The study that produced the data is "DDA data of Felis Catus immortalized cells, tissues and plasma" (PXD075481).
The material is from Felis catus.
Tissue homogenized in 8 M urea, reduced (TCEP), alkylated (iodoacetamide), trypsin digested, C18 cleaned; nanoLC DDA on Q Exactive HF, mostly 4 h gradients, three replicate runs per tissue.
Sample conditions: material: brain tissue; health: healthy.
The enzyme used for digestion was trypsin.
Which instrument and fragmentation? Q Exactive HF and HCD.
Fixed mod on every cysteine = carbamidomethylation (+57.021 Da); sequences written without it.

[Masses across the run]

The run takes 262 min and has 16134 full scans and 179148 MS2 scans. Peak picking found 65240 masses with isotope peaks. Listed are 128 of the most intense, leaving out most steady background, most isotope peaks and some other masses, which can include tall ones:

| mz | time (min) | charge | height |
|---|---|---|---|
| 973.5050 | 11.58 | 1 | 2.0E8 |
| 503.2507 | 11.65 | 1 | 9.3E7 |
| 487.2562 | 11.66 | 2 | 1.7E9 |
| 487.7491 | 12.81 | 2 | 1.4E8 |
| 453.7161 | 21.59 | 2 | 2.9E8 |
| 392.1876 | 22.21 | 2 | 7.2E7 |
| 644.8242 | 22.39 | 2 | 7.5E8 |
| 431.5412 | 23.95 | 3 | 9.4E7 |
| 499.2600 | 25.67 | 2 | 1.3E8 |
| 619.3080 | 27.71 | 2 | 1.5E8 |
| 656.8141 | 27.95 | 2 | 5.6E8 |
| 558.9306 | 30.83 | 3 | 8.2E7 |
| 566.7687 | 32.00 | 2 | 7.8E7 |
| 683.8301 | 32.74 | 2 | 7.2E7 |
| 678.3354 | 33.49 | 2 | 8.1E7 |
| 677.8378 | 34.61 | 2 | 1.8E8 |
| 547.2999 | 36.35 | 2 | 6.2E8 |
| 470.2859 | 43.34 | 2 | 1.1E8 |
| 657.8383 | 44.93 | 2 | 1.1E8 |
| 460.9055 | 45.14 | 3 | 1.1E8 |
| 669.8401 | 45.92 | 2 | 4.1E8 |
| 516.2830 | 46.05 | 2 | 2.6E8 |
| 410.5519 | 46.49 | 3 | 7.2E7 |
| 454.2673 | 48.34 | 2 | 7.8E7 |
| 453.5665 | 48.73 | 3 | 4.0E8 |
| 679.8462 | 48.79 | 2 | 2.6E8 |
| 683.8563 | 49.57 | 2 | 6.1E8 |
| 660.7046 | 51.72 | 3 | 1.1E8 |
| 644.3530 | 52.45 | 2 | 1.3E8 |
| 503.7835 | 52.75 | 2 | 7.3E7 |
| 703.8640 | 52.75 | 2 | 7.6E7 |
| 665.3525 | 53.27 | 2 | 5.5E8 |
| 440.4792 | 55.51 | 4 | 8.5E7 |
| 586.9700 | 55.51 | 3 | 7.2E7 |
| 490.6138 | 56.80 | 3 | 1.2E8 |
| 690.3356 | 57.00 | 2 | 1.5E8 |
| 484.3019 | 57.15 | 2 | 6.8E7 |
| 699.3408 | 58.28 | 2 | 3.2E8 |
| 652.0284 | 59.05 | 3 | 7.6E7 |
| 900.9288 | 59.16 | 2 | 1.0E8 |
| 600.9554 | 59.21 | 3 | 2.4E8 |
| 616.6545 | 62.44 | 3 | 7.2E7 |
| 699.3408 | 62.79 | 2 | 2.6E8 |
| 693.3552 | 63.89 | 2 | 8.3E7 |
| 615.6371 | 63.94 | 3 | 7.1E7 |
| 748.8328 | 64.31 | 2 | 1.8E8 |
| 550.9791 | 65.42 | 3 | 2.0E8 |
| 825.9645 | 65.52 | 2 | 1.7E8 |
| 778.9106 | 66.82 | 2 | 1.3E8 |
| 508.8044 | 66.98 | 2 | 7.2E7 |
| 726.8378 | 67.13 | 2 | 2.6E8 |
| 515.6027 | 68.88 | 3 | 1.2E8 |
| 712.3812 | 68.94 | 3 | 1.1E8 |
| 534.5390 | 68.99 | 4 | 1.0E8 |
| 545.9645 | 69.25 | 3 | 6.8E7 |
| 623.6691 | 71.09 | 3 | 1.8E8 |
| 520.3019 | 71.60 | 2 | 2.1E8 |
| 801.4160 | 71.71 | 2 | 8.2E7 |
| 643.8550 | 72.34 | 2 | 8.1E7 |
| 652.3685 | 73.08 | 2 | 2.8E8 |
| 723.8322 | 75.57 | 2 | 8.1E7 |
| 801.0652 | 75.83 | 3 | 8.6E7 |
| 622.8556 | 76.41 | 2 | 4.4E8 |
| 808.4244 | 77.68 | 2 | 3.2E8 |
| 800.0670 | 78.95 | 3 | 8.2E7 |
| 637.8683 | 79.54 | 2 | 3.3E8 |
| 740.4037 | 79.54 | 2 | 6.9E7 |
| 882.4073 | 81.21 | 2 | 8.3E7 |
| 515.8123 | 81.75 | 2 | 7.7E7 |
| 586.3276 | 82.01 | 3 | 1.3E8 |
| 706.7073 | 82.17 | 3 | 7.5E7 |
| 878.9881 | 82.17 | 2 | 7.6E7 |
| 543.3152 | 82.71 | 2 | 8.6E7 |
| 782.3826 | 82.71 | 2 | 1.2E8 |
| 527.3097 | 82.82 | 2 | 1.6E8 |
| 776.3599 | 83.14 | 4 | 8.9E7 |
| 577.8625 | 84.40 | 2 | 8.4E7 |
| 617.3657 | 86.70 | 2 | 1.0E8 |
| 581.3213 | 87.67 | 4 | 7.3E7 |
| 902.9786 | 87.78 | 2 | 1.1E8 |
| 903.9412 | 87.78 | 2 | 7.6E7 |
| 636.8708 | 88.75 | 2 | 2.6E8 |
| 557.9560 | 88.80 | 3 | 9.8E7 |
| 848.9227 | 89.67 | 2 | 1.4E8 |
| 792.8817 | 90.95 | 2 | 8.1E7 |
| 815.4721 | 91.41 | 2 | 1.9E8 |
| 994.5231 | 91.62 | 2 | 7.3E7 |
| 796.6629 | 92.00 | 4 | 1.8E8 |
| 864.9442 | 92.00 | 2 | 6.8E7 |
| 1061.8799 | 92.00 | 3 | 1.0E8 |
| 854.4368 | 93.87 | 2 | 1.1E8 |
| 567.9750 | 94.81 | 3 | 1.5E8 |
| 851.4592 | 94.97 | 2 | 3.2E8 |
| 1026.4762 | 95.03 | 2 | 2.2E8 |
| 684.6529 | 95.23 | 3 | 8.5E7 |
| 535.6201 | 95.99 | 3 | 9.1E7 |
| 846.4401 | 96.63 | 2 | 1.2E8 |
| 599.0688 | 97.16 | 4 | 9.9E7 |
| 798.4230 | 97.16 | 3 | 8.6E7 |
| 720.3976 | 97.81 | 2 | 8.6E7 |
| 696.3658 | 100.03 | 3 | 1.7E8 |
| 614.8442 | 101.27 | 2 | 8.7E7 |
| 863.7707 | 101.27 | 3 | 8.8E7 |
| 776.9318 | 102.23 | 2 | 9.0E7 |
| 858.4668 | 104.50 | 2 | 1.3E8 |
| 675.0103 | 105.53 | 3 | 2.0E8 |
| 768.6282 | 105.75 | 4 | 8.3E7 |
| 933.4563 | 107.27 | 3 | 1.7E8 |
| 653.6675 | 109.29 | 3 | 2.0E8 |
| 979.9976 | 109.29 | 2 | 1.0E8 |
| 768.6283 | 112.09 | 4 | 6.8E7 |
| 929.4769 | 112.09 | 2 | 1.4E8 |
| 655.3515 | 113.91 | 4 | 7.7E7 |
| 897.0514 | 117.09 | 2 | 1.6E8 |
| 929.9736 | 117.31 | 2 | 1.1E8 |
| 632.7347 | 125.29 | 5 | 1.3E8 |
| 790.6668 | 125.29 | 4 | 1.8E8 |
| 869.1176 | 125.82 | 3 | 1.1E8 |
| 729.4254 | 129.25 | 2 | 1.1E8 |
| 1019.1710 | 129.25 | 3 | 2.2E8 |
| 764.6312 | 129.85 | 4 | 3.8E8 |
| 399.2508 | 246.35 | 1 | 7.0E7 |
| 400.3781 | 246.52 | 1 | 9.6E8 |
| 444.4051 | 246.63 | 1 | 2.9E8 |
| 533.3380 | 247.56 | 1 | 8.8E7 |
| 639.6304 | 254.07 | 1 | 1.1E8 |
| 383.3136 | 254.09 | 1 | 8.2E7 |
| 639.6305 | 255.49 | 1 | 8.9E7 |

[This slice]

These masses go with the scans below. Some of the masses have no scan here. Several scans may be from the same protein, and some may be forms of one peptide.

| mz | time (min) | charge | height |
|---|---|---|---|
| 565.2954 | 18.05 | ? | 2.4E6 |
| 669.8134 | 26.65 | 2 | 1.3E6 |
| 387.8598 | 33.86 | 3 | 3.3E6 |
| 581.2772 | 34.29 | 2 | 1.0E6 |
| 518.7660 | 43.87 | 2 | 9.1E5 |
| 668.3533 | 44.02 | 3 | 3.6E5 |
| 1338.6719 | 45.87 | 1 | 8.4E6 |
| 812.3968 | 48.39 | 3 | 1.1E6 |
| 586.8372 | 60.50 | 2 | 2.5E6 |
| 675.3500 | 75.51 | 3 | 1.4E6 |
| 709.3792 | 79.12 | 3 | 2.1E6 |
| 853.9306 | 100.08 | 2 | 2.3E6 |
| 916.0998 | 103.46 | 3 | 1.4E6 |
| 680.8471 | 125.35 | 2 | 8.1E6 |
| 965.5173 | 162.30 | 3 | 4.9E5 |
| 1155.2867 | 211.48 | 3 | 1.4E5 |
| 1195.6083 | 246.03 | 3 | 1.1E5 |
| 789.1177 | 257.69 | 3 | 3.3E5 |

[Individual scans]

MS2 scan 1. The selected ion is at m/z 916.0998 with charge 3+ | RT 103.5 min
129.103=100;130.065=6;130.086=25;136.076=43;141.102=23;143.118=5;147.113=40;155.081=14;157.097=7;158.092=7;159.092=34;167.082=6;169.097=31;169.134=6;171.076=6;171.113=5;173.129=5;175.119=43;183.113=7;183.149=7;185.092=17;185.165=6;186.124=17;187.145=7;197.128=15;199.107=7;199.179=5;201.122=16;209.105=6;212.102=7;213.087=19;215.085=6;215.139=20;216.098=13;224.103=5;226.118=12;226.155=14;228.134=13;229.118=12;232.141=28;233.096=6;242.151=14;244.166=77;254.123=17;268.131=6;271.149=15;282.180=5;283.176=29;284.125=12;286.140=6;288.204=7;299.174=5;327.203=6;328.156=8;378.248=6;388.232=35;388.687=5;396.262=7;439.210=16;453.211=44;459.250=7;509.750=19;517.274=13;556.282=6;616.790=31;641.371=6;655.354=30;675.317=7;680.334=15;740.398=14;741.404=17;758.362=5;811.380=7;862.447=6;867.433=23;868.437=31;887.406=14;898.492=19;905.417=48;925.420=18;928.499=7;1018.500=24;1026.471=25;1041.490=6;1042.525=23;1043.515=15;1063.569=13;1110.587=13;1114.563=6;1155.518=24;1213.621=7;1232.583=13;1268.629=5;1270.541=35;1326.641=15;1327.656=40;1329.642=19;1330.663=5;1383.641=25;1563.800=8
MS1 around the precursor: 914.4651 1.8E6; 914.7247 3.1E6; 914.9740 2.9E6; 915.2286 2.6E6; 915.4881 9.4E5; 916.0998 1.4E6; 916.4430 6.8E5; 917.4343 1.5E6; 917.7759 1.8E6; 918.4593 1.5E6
Proposed peptide: HAHLTDTEIMTLIDETNMYEGVGR
Reliability: almost certain, 99%
Annotated peaks: {"905.417": "b8", "453.211": "b8++", "175.119": "y1", "136.076": "imm(Y)", "1270.541": "y11", "388.232": "y4", "616.790": "b11-H2O++", "232.141": "y2", "1026.471": "y9", "1383.641": "y12", "1155.518": "y10", "1018.500": "b9", "509.750": "b9++", "925.420": "y8", "680.334": "y6", "887.406": "b8-H2O", "1232.583": "b11-H2O", "517.274": "y5", "328.156": "b3-H2O", "158.092": "y1-NH3", "459.250": "b4", "675.317": "b6", "811.380": "y7", "209.105": "b2", "286.140": "EGV internal", "268.131": "EGV-H2O internal", "388.687": "b7++", "758.362": "b7-H2O"}

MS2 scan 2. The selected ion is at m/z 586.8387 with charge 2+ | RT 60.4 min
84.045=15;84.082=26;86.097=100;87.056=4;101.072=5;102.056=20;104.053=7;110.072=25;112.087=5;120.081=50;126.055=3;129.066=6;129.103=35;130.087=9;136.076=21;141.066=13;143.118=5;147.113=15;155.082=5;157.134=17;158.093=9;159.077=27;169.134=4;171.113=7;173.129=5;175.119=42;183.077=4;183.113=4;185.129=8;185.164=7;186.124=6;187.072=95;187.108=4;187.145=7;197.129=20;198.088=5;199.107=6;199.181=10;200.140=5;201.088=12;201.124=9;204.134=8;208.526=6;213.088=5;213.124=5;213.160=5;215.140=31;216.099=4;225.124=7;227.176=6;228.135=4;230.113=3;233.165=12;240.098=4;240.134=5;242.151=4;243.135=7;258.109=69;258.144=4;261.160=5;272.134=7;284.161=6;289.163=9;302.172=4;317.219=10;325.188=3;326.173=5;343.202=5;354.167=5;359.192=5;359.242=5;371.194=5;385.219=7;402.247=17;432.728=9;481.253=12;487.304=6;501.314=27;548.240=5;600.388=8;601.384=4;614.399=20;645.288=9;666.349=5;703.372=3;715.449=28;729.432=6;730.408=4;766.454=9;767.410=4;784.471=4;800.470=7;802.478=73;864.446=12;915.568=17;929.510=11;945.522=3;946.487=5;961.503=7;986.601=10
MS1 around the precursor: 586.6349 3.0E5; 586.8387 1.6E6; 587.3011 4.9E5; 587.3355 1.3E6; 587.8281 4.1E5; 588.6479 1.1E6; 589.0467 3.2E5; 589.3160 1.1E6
Proposed peptide: GEALSTLVLNR
Reliability: almost certain, 99%
Annotated peaks: {"86.097": "imm(L/I)", "187.072": "b2", "802.478": "y7", "258.109": "b3", "175.119": "y1", "215.140": "TL internal", "715.449": "y6", "501.314": "y4", "159.077": "a2", "102.056": "imm(E)", "197.129": "TL-H2O internal", "614.399": "y5", "402.247": "y3", "157.134": "AL-CO internal", "915.568": "y8", "84.045": "imm(E-H2O)", "201.088": "EA internal", "986.601": "y9", "289.163": "y2", "201.124": "LS internal", "158.093": "y1-NH3", "185.129": "AL internal", "185.164": "LV-CO internal", "272.134": "y2-NH3", "385.219": "y3-NH3", "187.145": "TL-CO internal", "284.161": "LST-H2O internal", "112.087": "imm(R-NH3)", "173.129": "LS-CO internal", "371.194": "b4", "200.140": "LN-CO internal", "213.160": "LV internal", "228.135": "LN internal", "302.172": "LST internal", "240.098": "b3-H2O", "183.077": "EA-H2O internal", "87.056": "imm(N)", "183.113": "LS-H2O internal", "784.471": "y7-H2O", "230.113": "a3"}

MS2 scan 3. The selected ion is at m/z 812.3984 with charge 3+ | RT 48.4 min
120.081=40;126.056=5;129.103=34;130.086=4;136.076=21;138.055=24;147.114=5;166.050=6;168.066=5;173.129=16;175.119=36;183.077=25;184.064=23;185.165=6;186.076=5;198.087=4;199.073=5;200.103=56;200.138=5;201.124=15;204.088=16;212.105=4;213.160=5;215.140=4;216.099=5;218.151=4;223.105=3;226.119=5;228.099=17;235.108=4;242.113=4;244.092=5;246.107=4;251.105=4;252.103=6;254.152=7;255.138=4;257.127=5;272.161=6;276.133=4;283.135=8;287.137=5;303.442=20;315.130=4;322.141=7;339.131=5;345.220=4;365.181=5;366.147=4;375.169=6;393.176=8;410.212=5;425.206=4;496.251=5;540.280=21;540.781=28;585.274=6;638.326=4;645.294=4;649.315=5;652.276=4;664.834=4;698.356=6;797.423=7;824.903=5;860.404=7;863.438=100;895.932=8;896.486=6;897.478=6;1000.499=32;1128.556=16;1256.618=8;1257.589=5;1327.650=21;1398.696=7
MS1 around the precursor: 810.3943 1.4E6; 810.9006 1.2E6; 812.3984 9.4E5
Proposed peptide: AQSSASLAASYAAQQHPQAAASYR
Reliability: almost certain, 99%
Annotated peaks: {"863.438": "y8", "200.103": "b2", "175.119": "y1", "1000.499": "y9", "183.077": "b2-NH3", "1327.650": "y12", "136.076": "imm(Y)", "228.099": "SSA-H2O internal", "1128.556": "y10", "173.129": "SL-CO internal", "201.124": "SL internal", "1256.618": "y11", "895.932": "y17++", "393.176": "AASY internal", "254.152": "ASL-H2O internal", "860.404": "y16++", "1398.696": "y13", "322.141": "ASY internal", "698.356": "b8-H2O", "272.161": "ASL internal", "287.137": "b3", "226.119": "PQ internal", "257.127": "QQ internal", "824.903": "y15++", "496.251": "y4", "216.099": "QS internal", "638.326": "y6", "246.107": "SSA internal", "235.108": "YA internal", "198.087": "QS-H2O internal", "251.105": "SY internal"}

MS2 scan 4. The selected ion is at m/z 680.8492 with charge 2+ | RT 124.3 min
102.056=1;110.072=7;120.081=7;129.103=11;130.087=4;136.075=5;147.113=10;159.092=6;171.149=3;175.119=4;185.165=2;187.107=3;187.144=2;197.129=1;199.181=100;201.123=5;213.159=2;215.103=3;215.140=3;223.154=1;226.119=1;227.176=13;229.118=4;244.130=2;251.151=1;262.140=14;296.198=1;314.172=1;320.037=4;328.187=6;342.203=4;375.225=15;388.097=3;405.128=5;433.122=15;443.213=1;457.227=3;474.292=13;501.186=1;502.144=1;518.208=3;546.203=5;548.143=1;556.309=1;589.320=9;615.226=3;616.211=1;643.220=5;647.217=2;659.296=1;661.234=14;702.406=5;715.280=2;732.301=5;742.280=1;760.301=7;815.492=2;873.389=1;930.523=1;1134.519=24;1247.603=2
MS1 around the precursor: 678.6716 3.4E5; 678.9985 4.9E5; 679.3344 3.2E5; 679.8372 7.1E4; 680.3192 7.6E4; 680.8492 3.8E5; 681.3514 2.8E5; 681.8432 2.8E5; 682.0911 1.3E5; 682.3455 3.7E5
Proposed peptide: unassigned

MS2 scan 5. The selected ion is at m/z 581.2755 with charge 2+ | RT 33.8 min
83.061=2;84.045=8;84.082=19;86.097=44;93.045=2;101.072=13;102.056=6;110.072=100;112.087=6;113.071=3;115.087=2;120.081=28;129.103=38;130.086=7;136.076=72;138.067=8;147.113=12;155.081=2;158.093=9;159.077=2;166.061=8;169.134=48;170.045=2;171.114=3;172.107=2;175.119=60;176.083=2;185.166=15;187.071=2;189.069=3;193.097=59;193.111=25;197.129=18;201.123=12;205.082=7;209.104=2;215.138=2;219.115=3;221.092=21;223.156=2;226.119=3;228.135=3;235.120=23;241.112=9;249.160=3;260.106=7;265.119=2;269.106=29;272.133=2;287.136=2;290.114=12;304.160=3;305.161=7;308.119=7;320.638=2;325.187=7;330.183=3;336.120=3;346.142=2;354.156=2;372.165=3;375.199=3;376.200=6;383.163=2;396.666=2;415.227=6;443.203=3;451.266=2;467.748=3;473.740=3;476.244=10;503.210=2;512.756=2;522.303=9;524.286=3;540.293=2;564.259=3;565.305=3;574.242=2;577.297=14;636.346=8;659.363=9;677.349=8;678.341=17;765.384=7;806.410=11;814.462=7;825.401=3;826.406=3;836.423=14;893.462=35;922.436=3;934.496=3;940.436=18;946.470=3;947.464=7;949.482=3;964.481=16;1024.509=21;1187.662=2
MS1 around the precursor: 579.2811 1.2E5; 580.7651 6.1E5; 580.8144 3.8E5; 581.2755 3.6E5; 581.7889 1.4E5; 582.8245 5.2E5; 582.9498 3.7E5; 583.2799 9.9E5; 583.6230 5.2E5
Proposed peptide: HMSFHAYIR
Reliability: highly likely, 90%
Annotated peaks: {"110.072": "imm(H)", "136.076": "imm(Y)", "175.119": "y1", "86.097": "imm(L/I)", "893.462": "y7", "269.106": "b2", "120.081": "imm(F)", "1024.509": "y8", "241.112": "a2", "158.093": "y1-NH3", "522.303": "y4", "659.363": "y5", "112.087": "imm(R-NH3)", "372.165": "SFH internal", "443.203": "SFHA internal", "330.183": "y5++", "512.756": "y8++", "354.156": "SFH-H2O internal", "320.638": "b5++", "451.266": "y3", "503.210": "b4"}

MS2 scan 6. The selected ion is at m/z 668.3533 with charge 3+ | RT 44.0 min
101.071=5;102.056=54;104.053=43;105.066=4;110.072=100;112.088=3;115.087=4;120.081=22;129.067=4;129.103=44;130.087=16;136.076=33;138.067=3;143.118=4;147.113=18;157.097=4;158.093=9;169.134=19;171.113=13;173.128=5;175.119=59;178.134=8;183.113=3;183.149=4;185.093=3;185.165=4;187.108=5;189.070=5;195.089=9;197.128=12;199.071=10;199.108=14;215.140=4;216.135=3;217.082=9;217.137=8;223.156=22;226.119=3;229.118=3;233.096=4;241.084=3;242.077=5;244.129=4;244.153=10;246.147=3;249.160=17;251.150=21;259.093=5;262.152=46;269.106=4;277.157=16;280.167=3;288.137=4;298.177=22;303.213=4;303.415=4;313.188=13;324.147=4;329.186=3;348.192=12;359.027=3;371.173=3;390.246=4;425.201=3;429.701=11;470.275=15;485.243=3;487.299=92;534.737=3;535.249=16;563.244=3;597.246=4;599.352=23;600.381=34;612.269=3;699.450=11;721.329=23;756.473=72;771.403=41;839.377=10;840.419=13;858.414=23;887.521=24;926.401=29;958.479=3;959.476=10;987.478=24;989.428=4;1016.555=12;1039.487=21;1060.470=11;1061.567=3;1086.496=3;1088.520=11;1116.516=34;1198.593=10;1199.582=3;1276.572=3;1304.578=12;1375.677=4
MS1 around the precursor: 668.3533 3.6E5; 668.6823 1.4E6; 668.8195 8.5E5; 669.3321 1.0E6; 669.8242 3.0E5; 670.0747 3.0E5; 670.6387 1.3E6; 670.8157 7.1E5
Proposed peptide: RVTLEGDSEEMGVIPSKR
Reliability: almost certain, 99%
Annotated peaks: {"487.299": "y4", "756.473": "y7", "175.119": "y1", "102.056": "imm(E)", "104.053": "imm(M)", "771.403": "b7", "1116.516": "b10", "600.381": "y5", "987.478": "b9", "887.521": "y8", "599.352": "b5", "298.177": "IPS internal", "470.275": "y4-NH3", "840.419": "b8-H2O", "313.188": "PSK internal", "1304.578": "b12", "1016.555": "y9", "699.450": "y6", "1088.520": "a10", "959.476": "a9", "244.153": "y4++", "158.093": "y1-NH3", "288.137": "MGV internal", "390.246": "y3", "303.213": "y2", "112.088": "imm(R-NH3)", "280.167": "IPS-H2O internal"}
Likely co-fragmented peptide: IYAMHWGTDSR/2 at m/z 668.81, with y2 262.152, b2 277.157, b3 348.192, y5 535.249, y6 721.329, y8 989.428, y9 1060.470

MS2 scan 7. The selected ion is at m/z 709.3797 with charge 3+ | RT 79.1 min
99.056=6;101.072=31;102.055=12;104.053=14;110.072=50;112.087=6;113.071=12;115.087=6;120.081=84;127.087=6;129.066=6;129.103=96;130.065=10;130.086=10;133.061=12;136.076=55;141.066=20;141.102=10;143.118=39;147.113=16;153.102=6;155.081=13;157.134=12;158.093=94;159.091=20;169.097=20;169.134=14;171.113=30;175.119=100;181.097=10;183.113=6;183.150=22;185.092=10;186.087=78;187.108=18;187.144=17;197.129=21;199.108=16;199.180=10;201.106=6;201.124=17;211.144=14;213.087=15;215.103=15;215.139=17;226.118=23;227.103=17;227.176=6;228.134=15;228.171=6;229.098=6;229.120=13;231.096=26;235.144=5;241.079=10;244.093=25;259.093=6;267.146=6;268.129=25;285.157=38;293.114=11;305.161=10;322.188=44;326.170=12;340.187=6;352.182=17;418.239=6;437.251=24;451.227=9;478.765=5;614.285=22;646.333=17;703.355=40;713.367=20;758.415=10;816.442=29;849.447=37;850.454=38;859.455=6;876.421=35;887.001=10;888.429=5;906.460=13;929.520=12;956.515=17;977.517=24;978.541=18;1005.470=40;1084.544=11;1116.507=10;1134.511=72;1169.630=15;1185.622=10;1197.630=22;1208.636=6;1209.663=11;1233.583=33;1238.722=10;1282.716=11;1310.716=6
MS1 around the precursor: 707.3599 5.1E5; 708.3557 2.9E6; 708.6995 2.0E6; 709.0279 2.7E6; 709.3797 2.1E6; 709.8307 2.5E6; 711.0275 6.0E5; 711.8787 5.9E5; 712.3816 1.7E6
Proposed peptide: [Gln->pyro-Glu]-QEINYTRPVIILGPMKDR
Reliability: almost certain, 99%
Annotated peaks: {"175.119": "y1", "158.093": "y1-NH3", "136.076": "imm(Y)", "703.355": "y6", "101.072": "imm(Q)", "816.442": "y7", "1197.630": "b10", "352.182": "y6++", "646.333": "y5", "213.087": "a2", "1169.630": "a10", "104.053": "imm(M)", "102.055": "imm(E)", "326.170": "a3", "929.520": "y8", "1282.716": "a11", "1084.544": "b9", "241.079": "b2", "1238.722": "y11", "887.001": "y15++", "112.087": "imm(R-NH3)", "418.239": "y3", "1310.716": "b11", "888.429": "b7"}
Likely co-fragmented peptide: NAVEEYVYEFR/2 at m/z 709.83, with b2 186.087, b3 285.157, y2 322.188, y5 713.367, y6 876.421, y7 1005.470, y8 1134.511, y9 1233.583

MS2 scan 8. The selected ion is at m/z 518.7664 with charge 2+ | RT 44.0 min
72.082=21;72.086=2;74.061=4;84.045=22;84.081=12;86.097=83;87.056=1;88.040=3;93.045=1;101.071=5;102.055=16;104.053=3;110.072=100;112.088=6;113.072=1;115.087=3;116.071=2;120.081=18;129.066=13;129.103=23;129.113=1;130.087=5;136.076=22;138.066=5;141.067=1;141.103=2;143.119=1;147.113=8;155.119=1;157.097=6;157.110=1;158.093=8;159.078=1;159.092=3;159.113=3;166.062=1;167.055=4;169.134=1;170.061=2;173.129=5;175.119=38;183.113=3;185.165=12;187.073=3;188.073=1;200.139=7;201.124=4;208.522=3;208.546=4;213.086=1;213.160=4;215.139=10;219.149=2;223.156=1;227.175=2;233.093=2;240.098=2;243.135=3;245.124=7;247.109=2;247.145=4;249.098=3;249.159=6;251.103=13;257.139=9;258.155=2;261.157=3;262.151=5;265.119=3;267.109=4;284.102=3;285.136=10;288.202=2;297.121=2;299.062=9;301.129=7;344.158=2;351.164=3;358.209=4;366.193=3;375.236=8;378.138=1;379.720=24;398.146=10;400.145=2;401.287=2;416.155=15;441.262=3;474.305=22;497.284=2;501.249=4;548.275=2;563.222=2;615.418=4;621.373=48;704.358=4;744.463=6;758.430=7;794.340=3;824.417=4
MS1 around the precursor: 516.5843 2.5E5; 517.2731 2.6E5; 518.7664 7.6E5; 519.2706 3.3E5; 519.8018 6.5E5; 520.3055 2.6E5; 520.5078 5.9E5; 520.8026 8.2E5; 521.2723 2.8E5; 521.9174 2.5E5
Proposed peptide: DYHFVISR
Reliability: almost certain, 99%
Annotated peaks: {"110.072": "imm(H)", "86.097": "imm(L/I)", "621.373": "y5", "175.119": "y1", "379.720": "y6++", "136.076": "imm(Y)", "474.305": "y4", "72.082": "imm(V)", "120.081": "imm(F)", "416.155": "b3", "251.103": "a2", "185.165": "VI-CO internal", "285.136": "HF internal", "398.146": "b3-H2O", "257.139": "HF-CO internal", "158.093": "y1-NH3", "375.236": "y3", "245.124": "y2-NH3", "301.129": "YH internal", "758.430": "y6", "112.088": "imm(R-NH3)", "173.129": "IS-CO internal", "262.151": "y2", "358.209": "y3-NH3", "247.145": "FV internal", "201.124": "IS internal", "213.160": "VI internal", "183.113": "IS-H2O internal", "88.040": "a1", "219.149": "FV-CO internal", "497.284": "HFVI internal", "563.222": "b4", "129.113": "imm(R)", "157.110": "y1-H2O"}

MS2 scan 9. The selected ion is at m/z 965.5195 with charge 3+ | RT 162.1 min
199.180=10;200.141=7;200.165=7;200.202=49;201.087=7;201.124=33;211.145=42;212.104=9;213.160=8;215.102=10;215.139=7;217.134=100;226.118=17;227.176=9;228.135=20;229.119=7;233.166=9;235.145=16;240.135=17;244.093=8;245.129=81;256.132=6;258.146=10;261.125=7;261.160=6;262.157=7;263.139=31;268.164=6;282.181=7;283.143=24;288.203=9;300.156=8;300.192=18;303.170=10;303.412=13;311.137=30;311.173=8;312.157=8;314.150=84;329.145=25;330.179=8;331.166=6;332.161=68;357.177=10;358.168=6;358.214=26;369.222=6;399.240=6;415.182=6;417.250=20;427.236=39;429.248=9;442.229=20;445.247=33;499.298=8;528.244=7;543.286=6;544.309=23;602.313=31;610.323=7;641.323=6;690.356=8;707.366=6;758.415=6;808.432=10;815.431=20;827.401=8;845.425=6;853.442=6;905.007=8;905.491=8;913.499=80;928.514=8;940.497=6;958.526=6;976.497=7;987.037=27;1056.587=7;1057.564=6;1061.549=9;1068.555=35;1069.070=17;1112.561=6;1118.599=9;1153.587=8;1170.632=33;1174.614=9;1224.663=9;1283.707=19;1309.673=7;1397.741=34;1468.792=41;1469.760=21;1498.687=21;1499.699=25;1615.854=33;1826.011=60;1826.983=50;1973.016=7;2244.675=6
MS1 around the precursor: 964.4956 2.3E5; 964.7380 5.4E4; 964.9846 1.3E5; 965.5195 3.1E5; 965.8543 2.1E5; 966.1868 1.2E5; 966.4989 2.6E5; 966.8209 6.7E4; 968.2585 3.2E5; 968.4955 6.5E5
Proposed peptide: no peptide assigned

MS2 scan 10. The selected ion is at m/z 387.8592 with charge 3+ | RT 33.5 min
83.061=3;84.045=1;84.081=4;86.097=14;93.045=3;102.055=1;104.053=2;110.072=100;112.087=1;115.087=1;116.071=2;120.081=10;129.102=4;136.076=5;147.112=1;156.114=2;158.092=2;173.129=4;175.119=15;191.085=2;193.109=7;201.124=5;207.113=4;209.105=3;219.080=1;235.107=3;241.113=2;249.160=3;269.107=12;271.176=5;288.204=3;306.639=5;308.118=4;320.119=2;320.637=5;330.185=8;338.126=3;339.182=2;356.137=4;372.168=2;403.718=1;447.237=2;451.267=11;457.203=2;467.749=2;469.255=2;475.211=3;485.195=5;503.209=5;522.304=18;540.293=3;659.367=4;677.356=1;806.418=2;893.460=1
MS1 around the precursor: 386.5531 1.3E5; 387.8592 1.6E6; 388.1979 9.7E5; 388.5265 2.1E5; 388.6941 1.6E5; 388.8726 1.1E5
The same neutral mass as scan 5, in a different charge state and at about the same time. The peaks in common include that scan's b4, b5++, y1, y3, y4, y5, y5++ and y7.
Proposed peptide: HMSFHAYIR
Reliability: almost certain, 99%
Annotated peaks: {"110.072": "imm(H)", "522.304": "y4", "175.119": "y1", "86.097": "imm(L/I)", "269.107": "b2", "451.267": "y3", "120.081": "imm(F)", "330.185": "y5++", "136.076": "imm(Y)", "503.209": "b4", "485.195": "b4-H2O", "320.637": "b5++", "271.176": "y2-NH3", "356.137": "b3", "207.113": "SF-CO internal", "659.367": "y5", "475.211": "a4", "235.107": "SF internal", "338.126": "b3-H2O", "288.204": "y2", "209.105": "HA internal", "158.092": "y1-NH3", "104.053": "imm(M)", "241.113": "a2", "191.085": "MS-CO internal", "372.168": "SFH internal", "447.237": "y7++", "893.460": "y7", "219.080": "MS internal", "403.718": "y6++", "112.087": "imm(R-NH3)"}

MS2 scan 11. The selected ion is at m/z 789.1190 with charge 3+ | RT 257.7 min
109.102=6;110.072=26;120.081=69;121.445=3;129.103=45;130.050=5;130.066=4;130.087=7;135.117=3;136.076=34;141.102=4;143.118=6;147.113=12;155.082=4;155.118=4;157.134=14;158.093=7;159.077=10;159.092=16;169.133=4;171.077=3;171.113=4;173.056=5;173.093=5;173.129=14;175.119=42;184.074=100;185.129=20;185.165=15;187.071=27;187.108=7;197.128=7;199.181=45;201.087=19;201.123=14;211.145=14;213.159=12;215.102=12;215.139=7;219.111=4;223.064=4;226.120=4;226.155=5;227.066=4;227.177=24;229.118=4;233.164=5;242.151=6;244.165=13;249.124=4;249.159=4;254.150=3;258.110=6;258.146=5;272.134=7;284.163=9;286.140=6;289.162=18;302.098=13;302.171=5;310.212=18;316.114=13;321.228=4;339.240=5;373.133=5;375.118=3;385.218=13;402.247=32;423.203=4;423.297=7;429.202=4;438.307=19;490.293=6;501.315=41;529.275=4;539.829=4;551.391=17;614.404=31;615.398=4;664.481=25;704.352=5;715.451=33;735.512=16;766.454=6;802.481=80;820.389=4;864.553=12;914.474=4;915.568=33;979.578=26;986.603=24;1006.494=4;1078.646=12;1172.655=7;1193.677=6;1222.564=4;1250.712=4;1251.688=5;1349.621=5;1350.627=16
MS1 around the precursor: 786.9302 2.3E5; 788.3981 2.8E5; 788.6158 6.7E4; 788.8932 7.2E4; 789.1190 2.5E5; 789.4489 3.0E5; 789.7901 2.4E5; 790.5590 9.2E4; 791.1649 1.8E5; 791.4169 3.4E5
Compared with scan 2, this peptide measures about 1192.67 Da heavier. The peaks in common include scan 2's y2, y3, y4, y5, y6, y7, y8 and y9.
Proposed peptide: KPLVIIAEDVDGEALSTLVLNR
Reliability: almost certain, 99%
Annotated peaks: {"802.481": "y7", "175.119": "y1", "501.315": "y4", "915.568": "y8", "715.451": "y6", "402.247": "y3", "614.404": "y5", "979.578": "b9", "664.481": "b6", "986.603": "y9", "438.307": "b4", "310.212": "PLV internal", "289.162": "y2", "551.391": "b5", "735.512": "b7", "211.145": "b4-NH3++", "302.098": "DGE internal", "316.114": "AED internal", "385.218": "y3-NH3", "1078.646": "b10", "864.553": "b8", "423.297": "PLVI internal", "1172.655": "y11", "158.093": "y1-NH3", "272.134": "y2-NH3", "490.293": "b9++", "258.110": "GEA internal", "1193.677": "b11", "226.155": "b2", "373.133": "DGEA internal", "339.240": "b3", "302.171": "LST internal", "1250.712": "b12", "539.829": "b10++", "429.202": "IAED internal", "321.228": "b3-H2O"}

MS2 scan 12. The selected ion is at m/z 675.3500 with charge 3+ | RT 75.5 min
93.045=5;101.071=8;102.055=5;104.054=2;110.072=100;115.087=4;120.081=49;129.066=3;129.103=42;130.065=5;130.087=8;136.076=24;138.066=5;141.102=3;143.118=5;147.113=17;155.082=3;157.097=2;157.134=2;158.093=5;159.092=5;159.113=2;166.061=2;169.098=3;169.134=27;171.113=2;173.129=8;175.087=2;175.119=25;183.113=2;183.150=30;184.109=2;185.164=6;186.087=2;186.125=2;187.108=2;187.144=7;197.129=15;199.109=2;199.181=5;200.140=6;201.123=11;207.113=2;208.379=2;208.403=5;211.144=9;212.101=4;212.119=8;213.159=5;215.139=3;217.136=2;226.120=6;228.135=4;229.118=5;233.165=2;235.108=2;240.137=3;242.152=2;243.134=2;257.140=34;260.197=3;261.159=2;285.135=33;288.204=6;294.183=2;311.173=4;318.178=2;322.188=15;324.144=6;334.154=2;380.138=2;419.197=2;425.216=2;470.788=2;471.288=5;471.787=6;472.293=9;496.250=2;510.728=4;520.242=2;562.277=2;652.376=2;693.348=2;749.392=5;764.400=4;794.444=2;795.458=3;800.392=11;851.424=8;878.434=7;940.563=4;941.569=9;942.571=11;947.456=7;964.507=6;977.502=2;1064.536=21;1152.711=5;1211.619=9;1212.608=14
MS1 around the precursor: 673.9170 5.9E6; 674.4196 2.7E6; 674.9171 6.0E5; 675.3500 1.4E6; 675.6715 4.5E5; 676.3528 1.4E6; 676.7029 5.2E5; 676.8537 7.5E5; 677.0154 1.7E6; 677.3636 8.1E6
Proposed peptide: TLRGQEDFILSYEPVTR
Reliability: almost certain, 99%
Annotated peaks: {"120.081": "imm(F)", "175.119": "y1", "136.076": "imm(Y)", "197.129": "b2-H2O", "800.392": "b7", "472.293": "y4", "101.071": "imm(Q)", "851.424": "y7", "947.456": "b8", "187.144": "a2", "964.507": "y8", "102.055": "imm(E)", "158.093": "y1-NH3", "228.135": "y4-NH3++", "764.400": "y6", "215.139": "b2", "186.125": "b3++"}

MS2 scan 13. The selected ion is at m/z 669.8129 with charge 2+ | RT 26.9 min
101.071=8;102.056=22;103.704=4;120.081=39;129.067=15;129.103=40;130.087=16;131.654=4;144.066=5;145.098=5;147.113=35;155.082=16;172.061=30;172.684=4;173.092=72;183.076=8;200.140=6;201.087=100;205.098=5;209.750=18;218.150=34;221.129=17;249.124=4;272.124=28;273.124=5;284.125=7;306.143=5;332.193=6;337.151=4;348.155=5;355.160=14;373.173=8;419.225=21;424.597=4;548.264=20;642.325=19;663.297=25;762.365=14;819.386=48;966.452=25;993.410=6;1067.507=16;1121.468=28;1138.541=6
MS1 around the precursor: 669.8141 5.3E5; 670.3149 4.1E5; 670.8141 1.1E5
Proposed peptide: unassigned

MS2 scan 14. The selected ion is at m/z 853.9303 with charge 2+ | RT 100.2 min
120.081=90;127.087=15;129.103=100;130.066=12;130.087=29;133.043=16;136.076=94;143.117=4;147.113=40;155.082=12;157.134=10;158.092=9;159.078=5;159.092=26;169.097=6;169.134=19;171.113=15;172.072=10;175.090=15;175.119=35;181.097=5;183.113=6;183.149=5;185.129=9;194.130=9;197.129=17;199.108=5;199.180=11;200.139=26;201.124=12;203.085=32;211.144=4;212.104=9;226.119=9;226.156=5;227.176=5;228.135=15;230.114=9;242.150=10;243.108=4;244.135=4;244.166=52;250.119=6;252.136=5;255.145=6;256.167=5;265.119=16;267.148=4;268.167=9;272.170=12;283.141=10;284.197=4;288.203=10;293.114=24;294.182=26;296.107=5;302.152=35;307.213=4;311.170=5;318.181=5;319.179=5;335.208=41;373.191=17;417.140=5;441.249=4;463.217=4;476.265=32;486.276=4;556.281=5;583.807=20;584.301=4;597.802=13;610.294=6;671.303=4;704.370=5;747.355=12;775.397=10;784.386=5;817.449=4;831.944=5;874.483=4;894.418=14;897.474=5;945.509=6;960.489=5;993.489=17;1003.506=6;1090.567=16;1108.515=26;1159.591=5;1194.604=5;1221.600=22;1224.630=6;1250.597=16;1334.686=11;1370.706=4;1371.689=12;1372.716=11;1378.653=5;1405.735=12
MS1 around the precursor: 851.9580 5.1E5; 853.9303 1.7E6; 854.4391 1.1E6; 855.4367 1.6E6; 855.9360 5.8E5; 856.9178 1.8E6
Proposed peptide: NLTQCSWLLDGFPR
Reliability: almost certain, 99%
Annotated peaks: {"120.081": "imm(F)", "302.152": "GFP internal", "175.119": "y1", "476.265": "y4", "200.139": "a2", "159.092": "imm(W)", "1090.567": "y9", "133.043": "imm(C(cam))", "1250.597": "y10", "228.135": "b2", "272.170": "y2", "158.092": "y1-NH3", "255.145": "y2-NH3", "311.170": "b3-H2O", "1378.653": "y11", "704.370": "y6", "817.449": "y7"}

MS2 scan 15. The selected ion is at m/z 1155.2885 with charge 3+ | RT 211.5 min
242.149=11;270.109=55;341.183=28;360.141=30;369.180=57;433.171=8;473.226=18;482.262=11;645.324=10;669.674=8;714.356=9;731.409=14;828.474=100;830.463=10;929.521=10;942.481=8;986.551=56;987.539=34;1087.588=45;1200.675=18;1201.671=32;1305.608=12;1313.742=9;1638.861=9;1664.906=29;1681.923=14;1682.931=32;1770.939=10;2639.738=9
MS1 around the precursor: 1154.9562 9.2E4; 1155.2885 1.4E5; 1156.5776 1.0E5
Proposed peptide: TEELIAWVSQFVTLYPGDVILTGTPPGVGVFR isolated at M+2
Reliability: highly likely, 85%
Annotated peaks: {"828.474": "y8", "369.180": "PGDV internal", "986.551": "y10", "270.109": "PGD internal", "1087.588": "y11", "1682.931": "y17 13C", "1201.671": "y12 13C", "360.141": "b3", "1664.906": "y17-NH3", "1200.675": "y12", "473.226": "b4", "1681.923": "y17", "731.409": "y7", "482.262": "PGDVI internal", "929.521": "y9", "1313.742": "y13", "942.481": "b8", "433.171": "YPGD internal"}

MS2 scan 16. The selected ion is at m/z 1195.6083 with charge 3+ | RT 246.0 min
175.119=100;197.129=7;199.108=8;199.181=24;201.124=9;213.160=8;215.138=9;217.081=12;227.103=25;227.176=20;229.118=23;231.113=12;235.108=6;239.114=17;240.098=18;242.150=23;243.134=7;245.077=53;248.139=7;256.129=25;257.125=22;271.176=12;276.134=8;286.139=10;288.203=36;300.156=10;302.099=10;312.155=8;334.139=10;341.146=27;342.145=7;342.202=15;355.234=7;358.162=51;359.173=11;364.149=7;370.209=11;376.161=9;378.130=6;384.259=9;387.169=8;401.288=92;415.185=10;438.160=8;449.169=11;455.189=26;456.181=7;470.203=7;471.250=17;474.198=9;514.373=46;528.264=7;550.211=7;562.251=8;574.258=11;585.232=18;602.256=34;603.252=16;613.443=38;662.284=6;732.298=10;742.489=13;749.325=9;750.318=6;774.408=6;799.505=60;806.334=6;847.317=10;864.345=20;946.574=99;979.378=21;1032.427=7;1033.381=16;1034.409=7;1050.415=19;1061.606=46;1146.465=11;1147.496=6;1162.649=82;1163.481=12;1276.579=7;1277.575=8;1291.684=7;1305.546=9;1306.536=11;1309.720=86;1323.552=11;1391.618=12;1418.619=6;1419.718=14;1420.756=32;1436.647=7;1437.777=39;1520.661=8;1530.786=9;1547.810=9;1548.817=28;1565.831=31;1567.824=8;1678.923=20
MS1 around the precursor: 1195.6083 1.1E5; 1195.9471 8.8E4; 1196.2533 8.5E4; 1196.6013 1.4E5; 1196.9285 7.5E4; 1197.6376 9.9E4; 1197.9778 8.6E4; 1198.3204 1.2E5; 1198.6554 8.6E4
Proposed peptide: SSVPENNFFDDALIDELLQQFTDFGEVILIR
Reliability: almost certain, 99%
Annotated peaks: {"175.119": "y1", "946.574": "y8", "401.288": "y3", "1309.720": "y11", "1162.649": "y10", "799.505": "y7", "245.077": "DE internal", "358.162": "IDE internal", "514.373": "y4", "1061.606": "y9", "1437.777": "y12", "613.443": "y5", "288.203": "y2", "602.256": "PENNF internal", "1420.756": "y12-NH3", "1565.831": "y13", "1548.817": "y13-NH3", "341.146": "PEN internal", "455.189": "PENN internal", "227.103": "PE internal", "256.129": "b3-H2O", "199.181": "LI-CO internal", "229.118": "ID internal", "242.150": "LQ internal", "257.125": "QQ internal", "1678.923": "y14", "227.176": "LI internal", "342.202": "LID internal", "742.489": "y6", "271.176": "y2-NH3", "217.081": "TD internal", "1323.552": "b12", "370.209": "LQQ internal", "1306.536": "b12-NH3", "449.169": "FDDA internal", "300.156": "DAL internal", "415.185": "DDAL internal", "302.099": "DDA internal", "334.139": "FGE internal", "286.139": "GEV internal", "384.259": "y3-NH3", "201.124": "ID-CO internal", "376.161": "NNF internal", "215.138": "EL-CO internal", "749.325": "PENNFF internal", "1305.546": "b12-H2O", "213.160": "VI internal", "199.108": "PE-CO internal", "276.134": "QF internal", "364.149": "FTD internal", "248.139": "QF-CO internal", "243.134": "EL internal", "197.129": "VP internal", "355.234": "LLQ internal", "1436.647": "b13", "378.130": "FDD internal", "1418.619": "b13-H2O"}

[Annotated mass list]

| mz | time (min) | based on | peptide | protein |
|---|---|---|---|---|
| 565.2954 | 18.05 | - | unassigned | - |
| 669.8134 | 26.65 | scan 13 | unassigned | - |
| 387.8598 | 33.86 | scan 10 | HMSFHAYIR | NPLOC4 |
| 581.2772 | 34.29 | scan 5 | HMSFHAYIR | NPLOC4 |
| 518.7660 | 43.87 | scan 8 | DYHFVISR | DLG2 |
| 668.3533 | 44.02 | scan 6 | RVTLEGDSEEMGVIPSKR | DLG2 |
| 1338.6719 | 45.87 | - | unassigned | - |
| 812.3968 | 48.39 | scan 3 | AQSSASLAASYAAQQHPQAAASYR | RBM14 |
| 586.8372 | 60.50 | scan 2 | GEALSTLVLNR | 60 kDa heat shock protein, mitochondrial (A0ABI7YC12) |
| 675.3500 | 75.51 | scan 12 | TLRGQEDFILSYEPVTR | DLG2 |
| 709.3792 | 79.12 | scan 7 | [Gln->pyro-Glu]-QEINYTRPVIILGPMKDR | DLG2 |
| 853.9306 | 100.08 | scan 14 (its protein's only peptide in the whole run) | NLTQCSWLLDGFPR | AK3 (rests on one peptide) |
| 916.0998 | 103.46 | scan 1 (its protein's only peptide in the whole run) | HAHLTDTEIMTLIDETNMYEGVGR | PFDN1 (rests on one peptide) |
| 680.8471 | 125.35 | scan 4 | unassigned | - |
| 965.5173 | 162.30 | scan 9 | unassigned | - |
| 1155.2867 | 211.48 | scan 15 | TEELIAWVSQFVTLYPGDVILTGTPPGVGVFR isolated at M+2 | FAHD2A |
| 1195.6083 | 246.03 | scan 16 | SSVPENNFFDDALIDELLQQFTDFGEVILIR | SYNJ1 |
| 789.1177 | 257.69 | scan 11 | KPLVIIAEDVDGEALSTLVLNR | 60 kDa heat shock protein, mitochondrial (A0ABI7YC12) |

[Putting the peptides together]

- Scans 2 and 11: 2 peptides of 60 kDa heat shock protein, mitochondrial (A0ABI7YC12). These scans cover residues 259-280 of its 563 residues.
- Scans 6, 7, 8 and 12: 4 peptides of Discs large MAGUK scaffold protein 2 (DLG2, A0ABI7Z6U2). These scans cover residues 583-600, 640-674 and 707-714 of its 852 residues.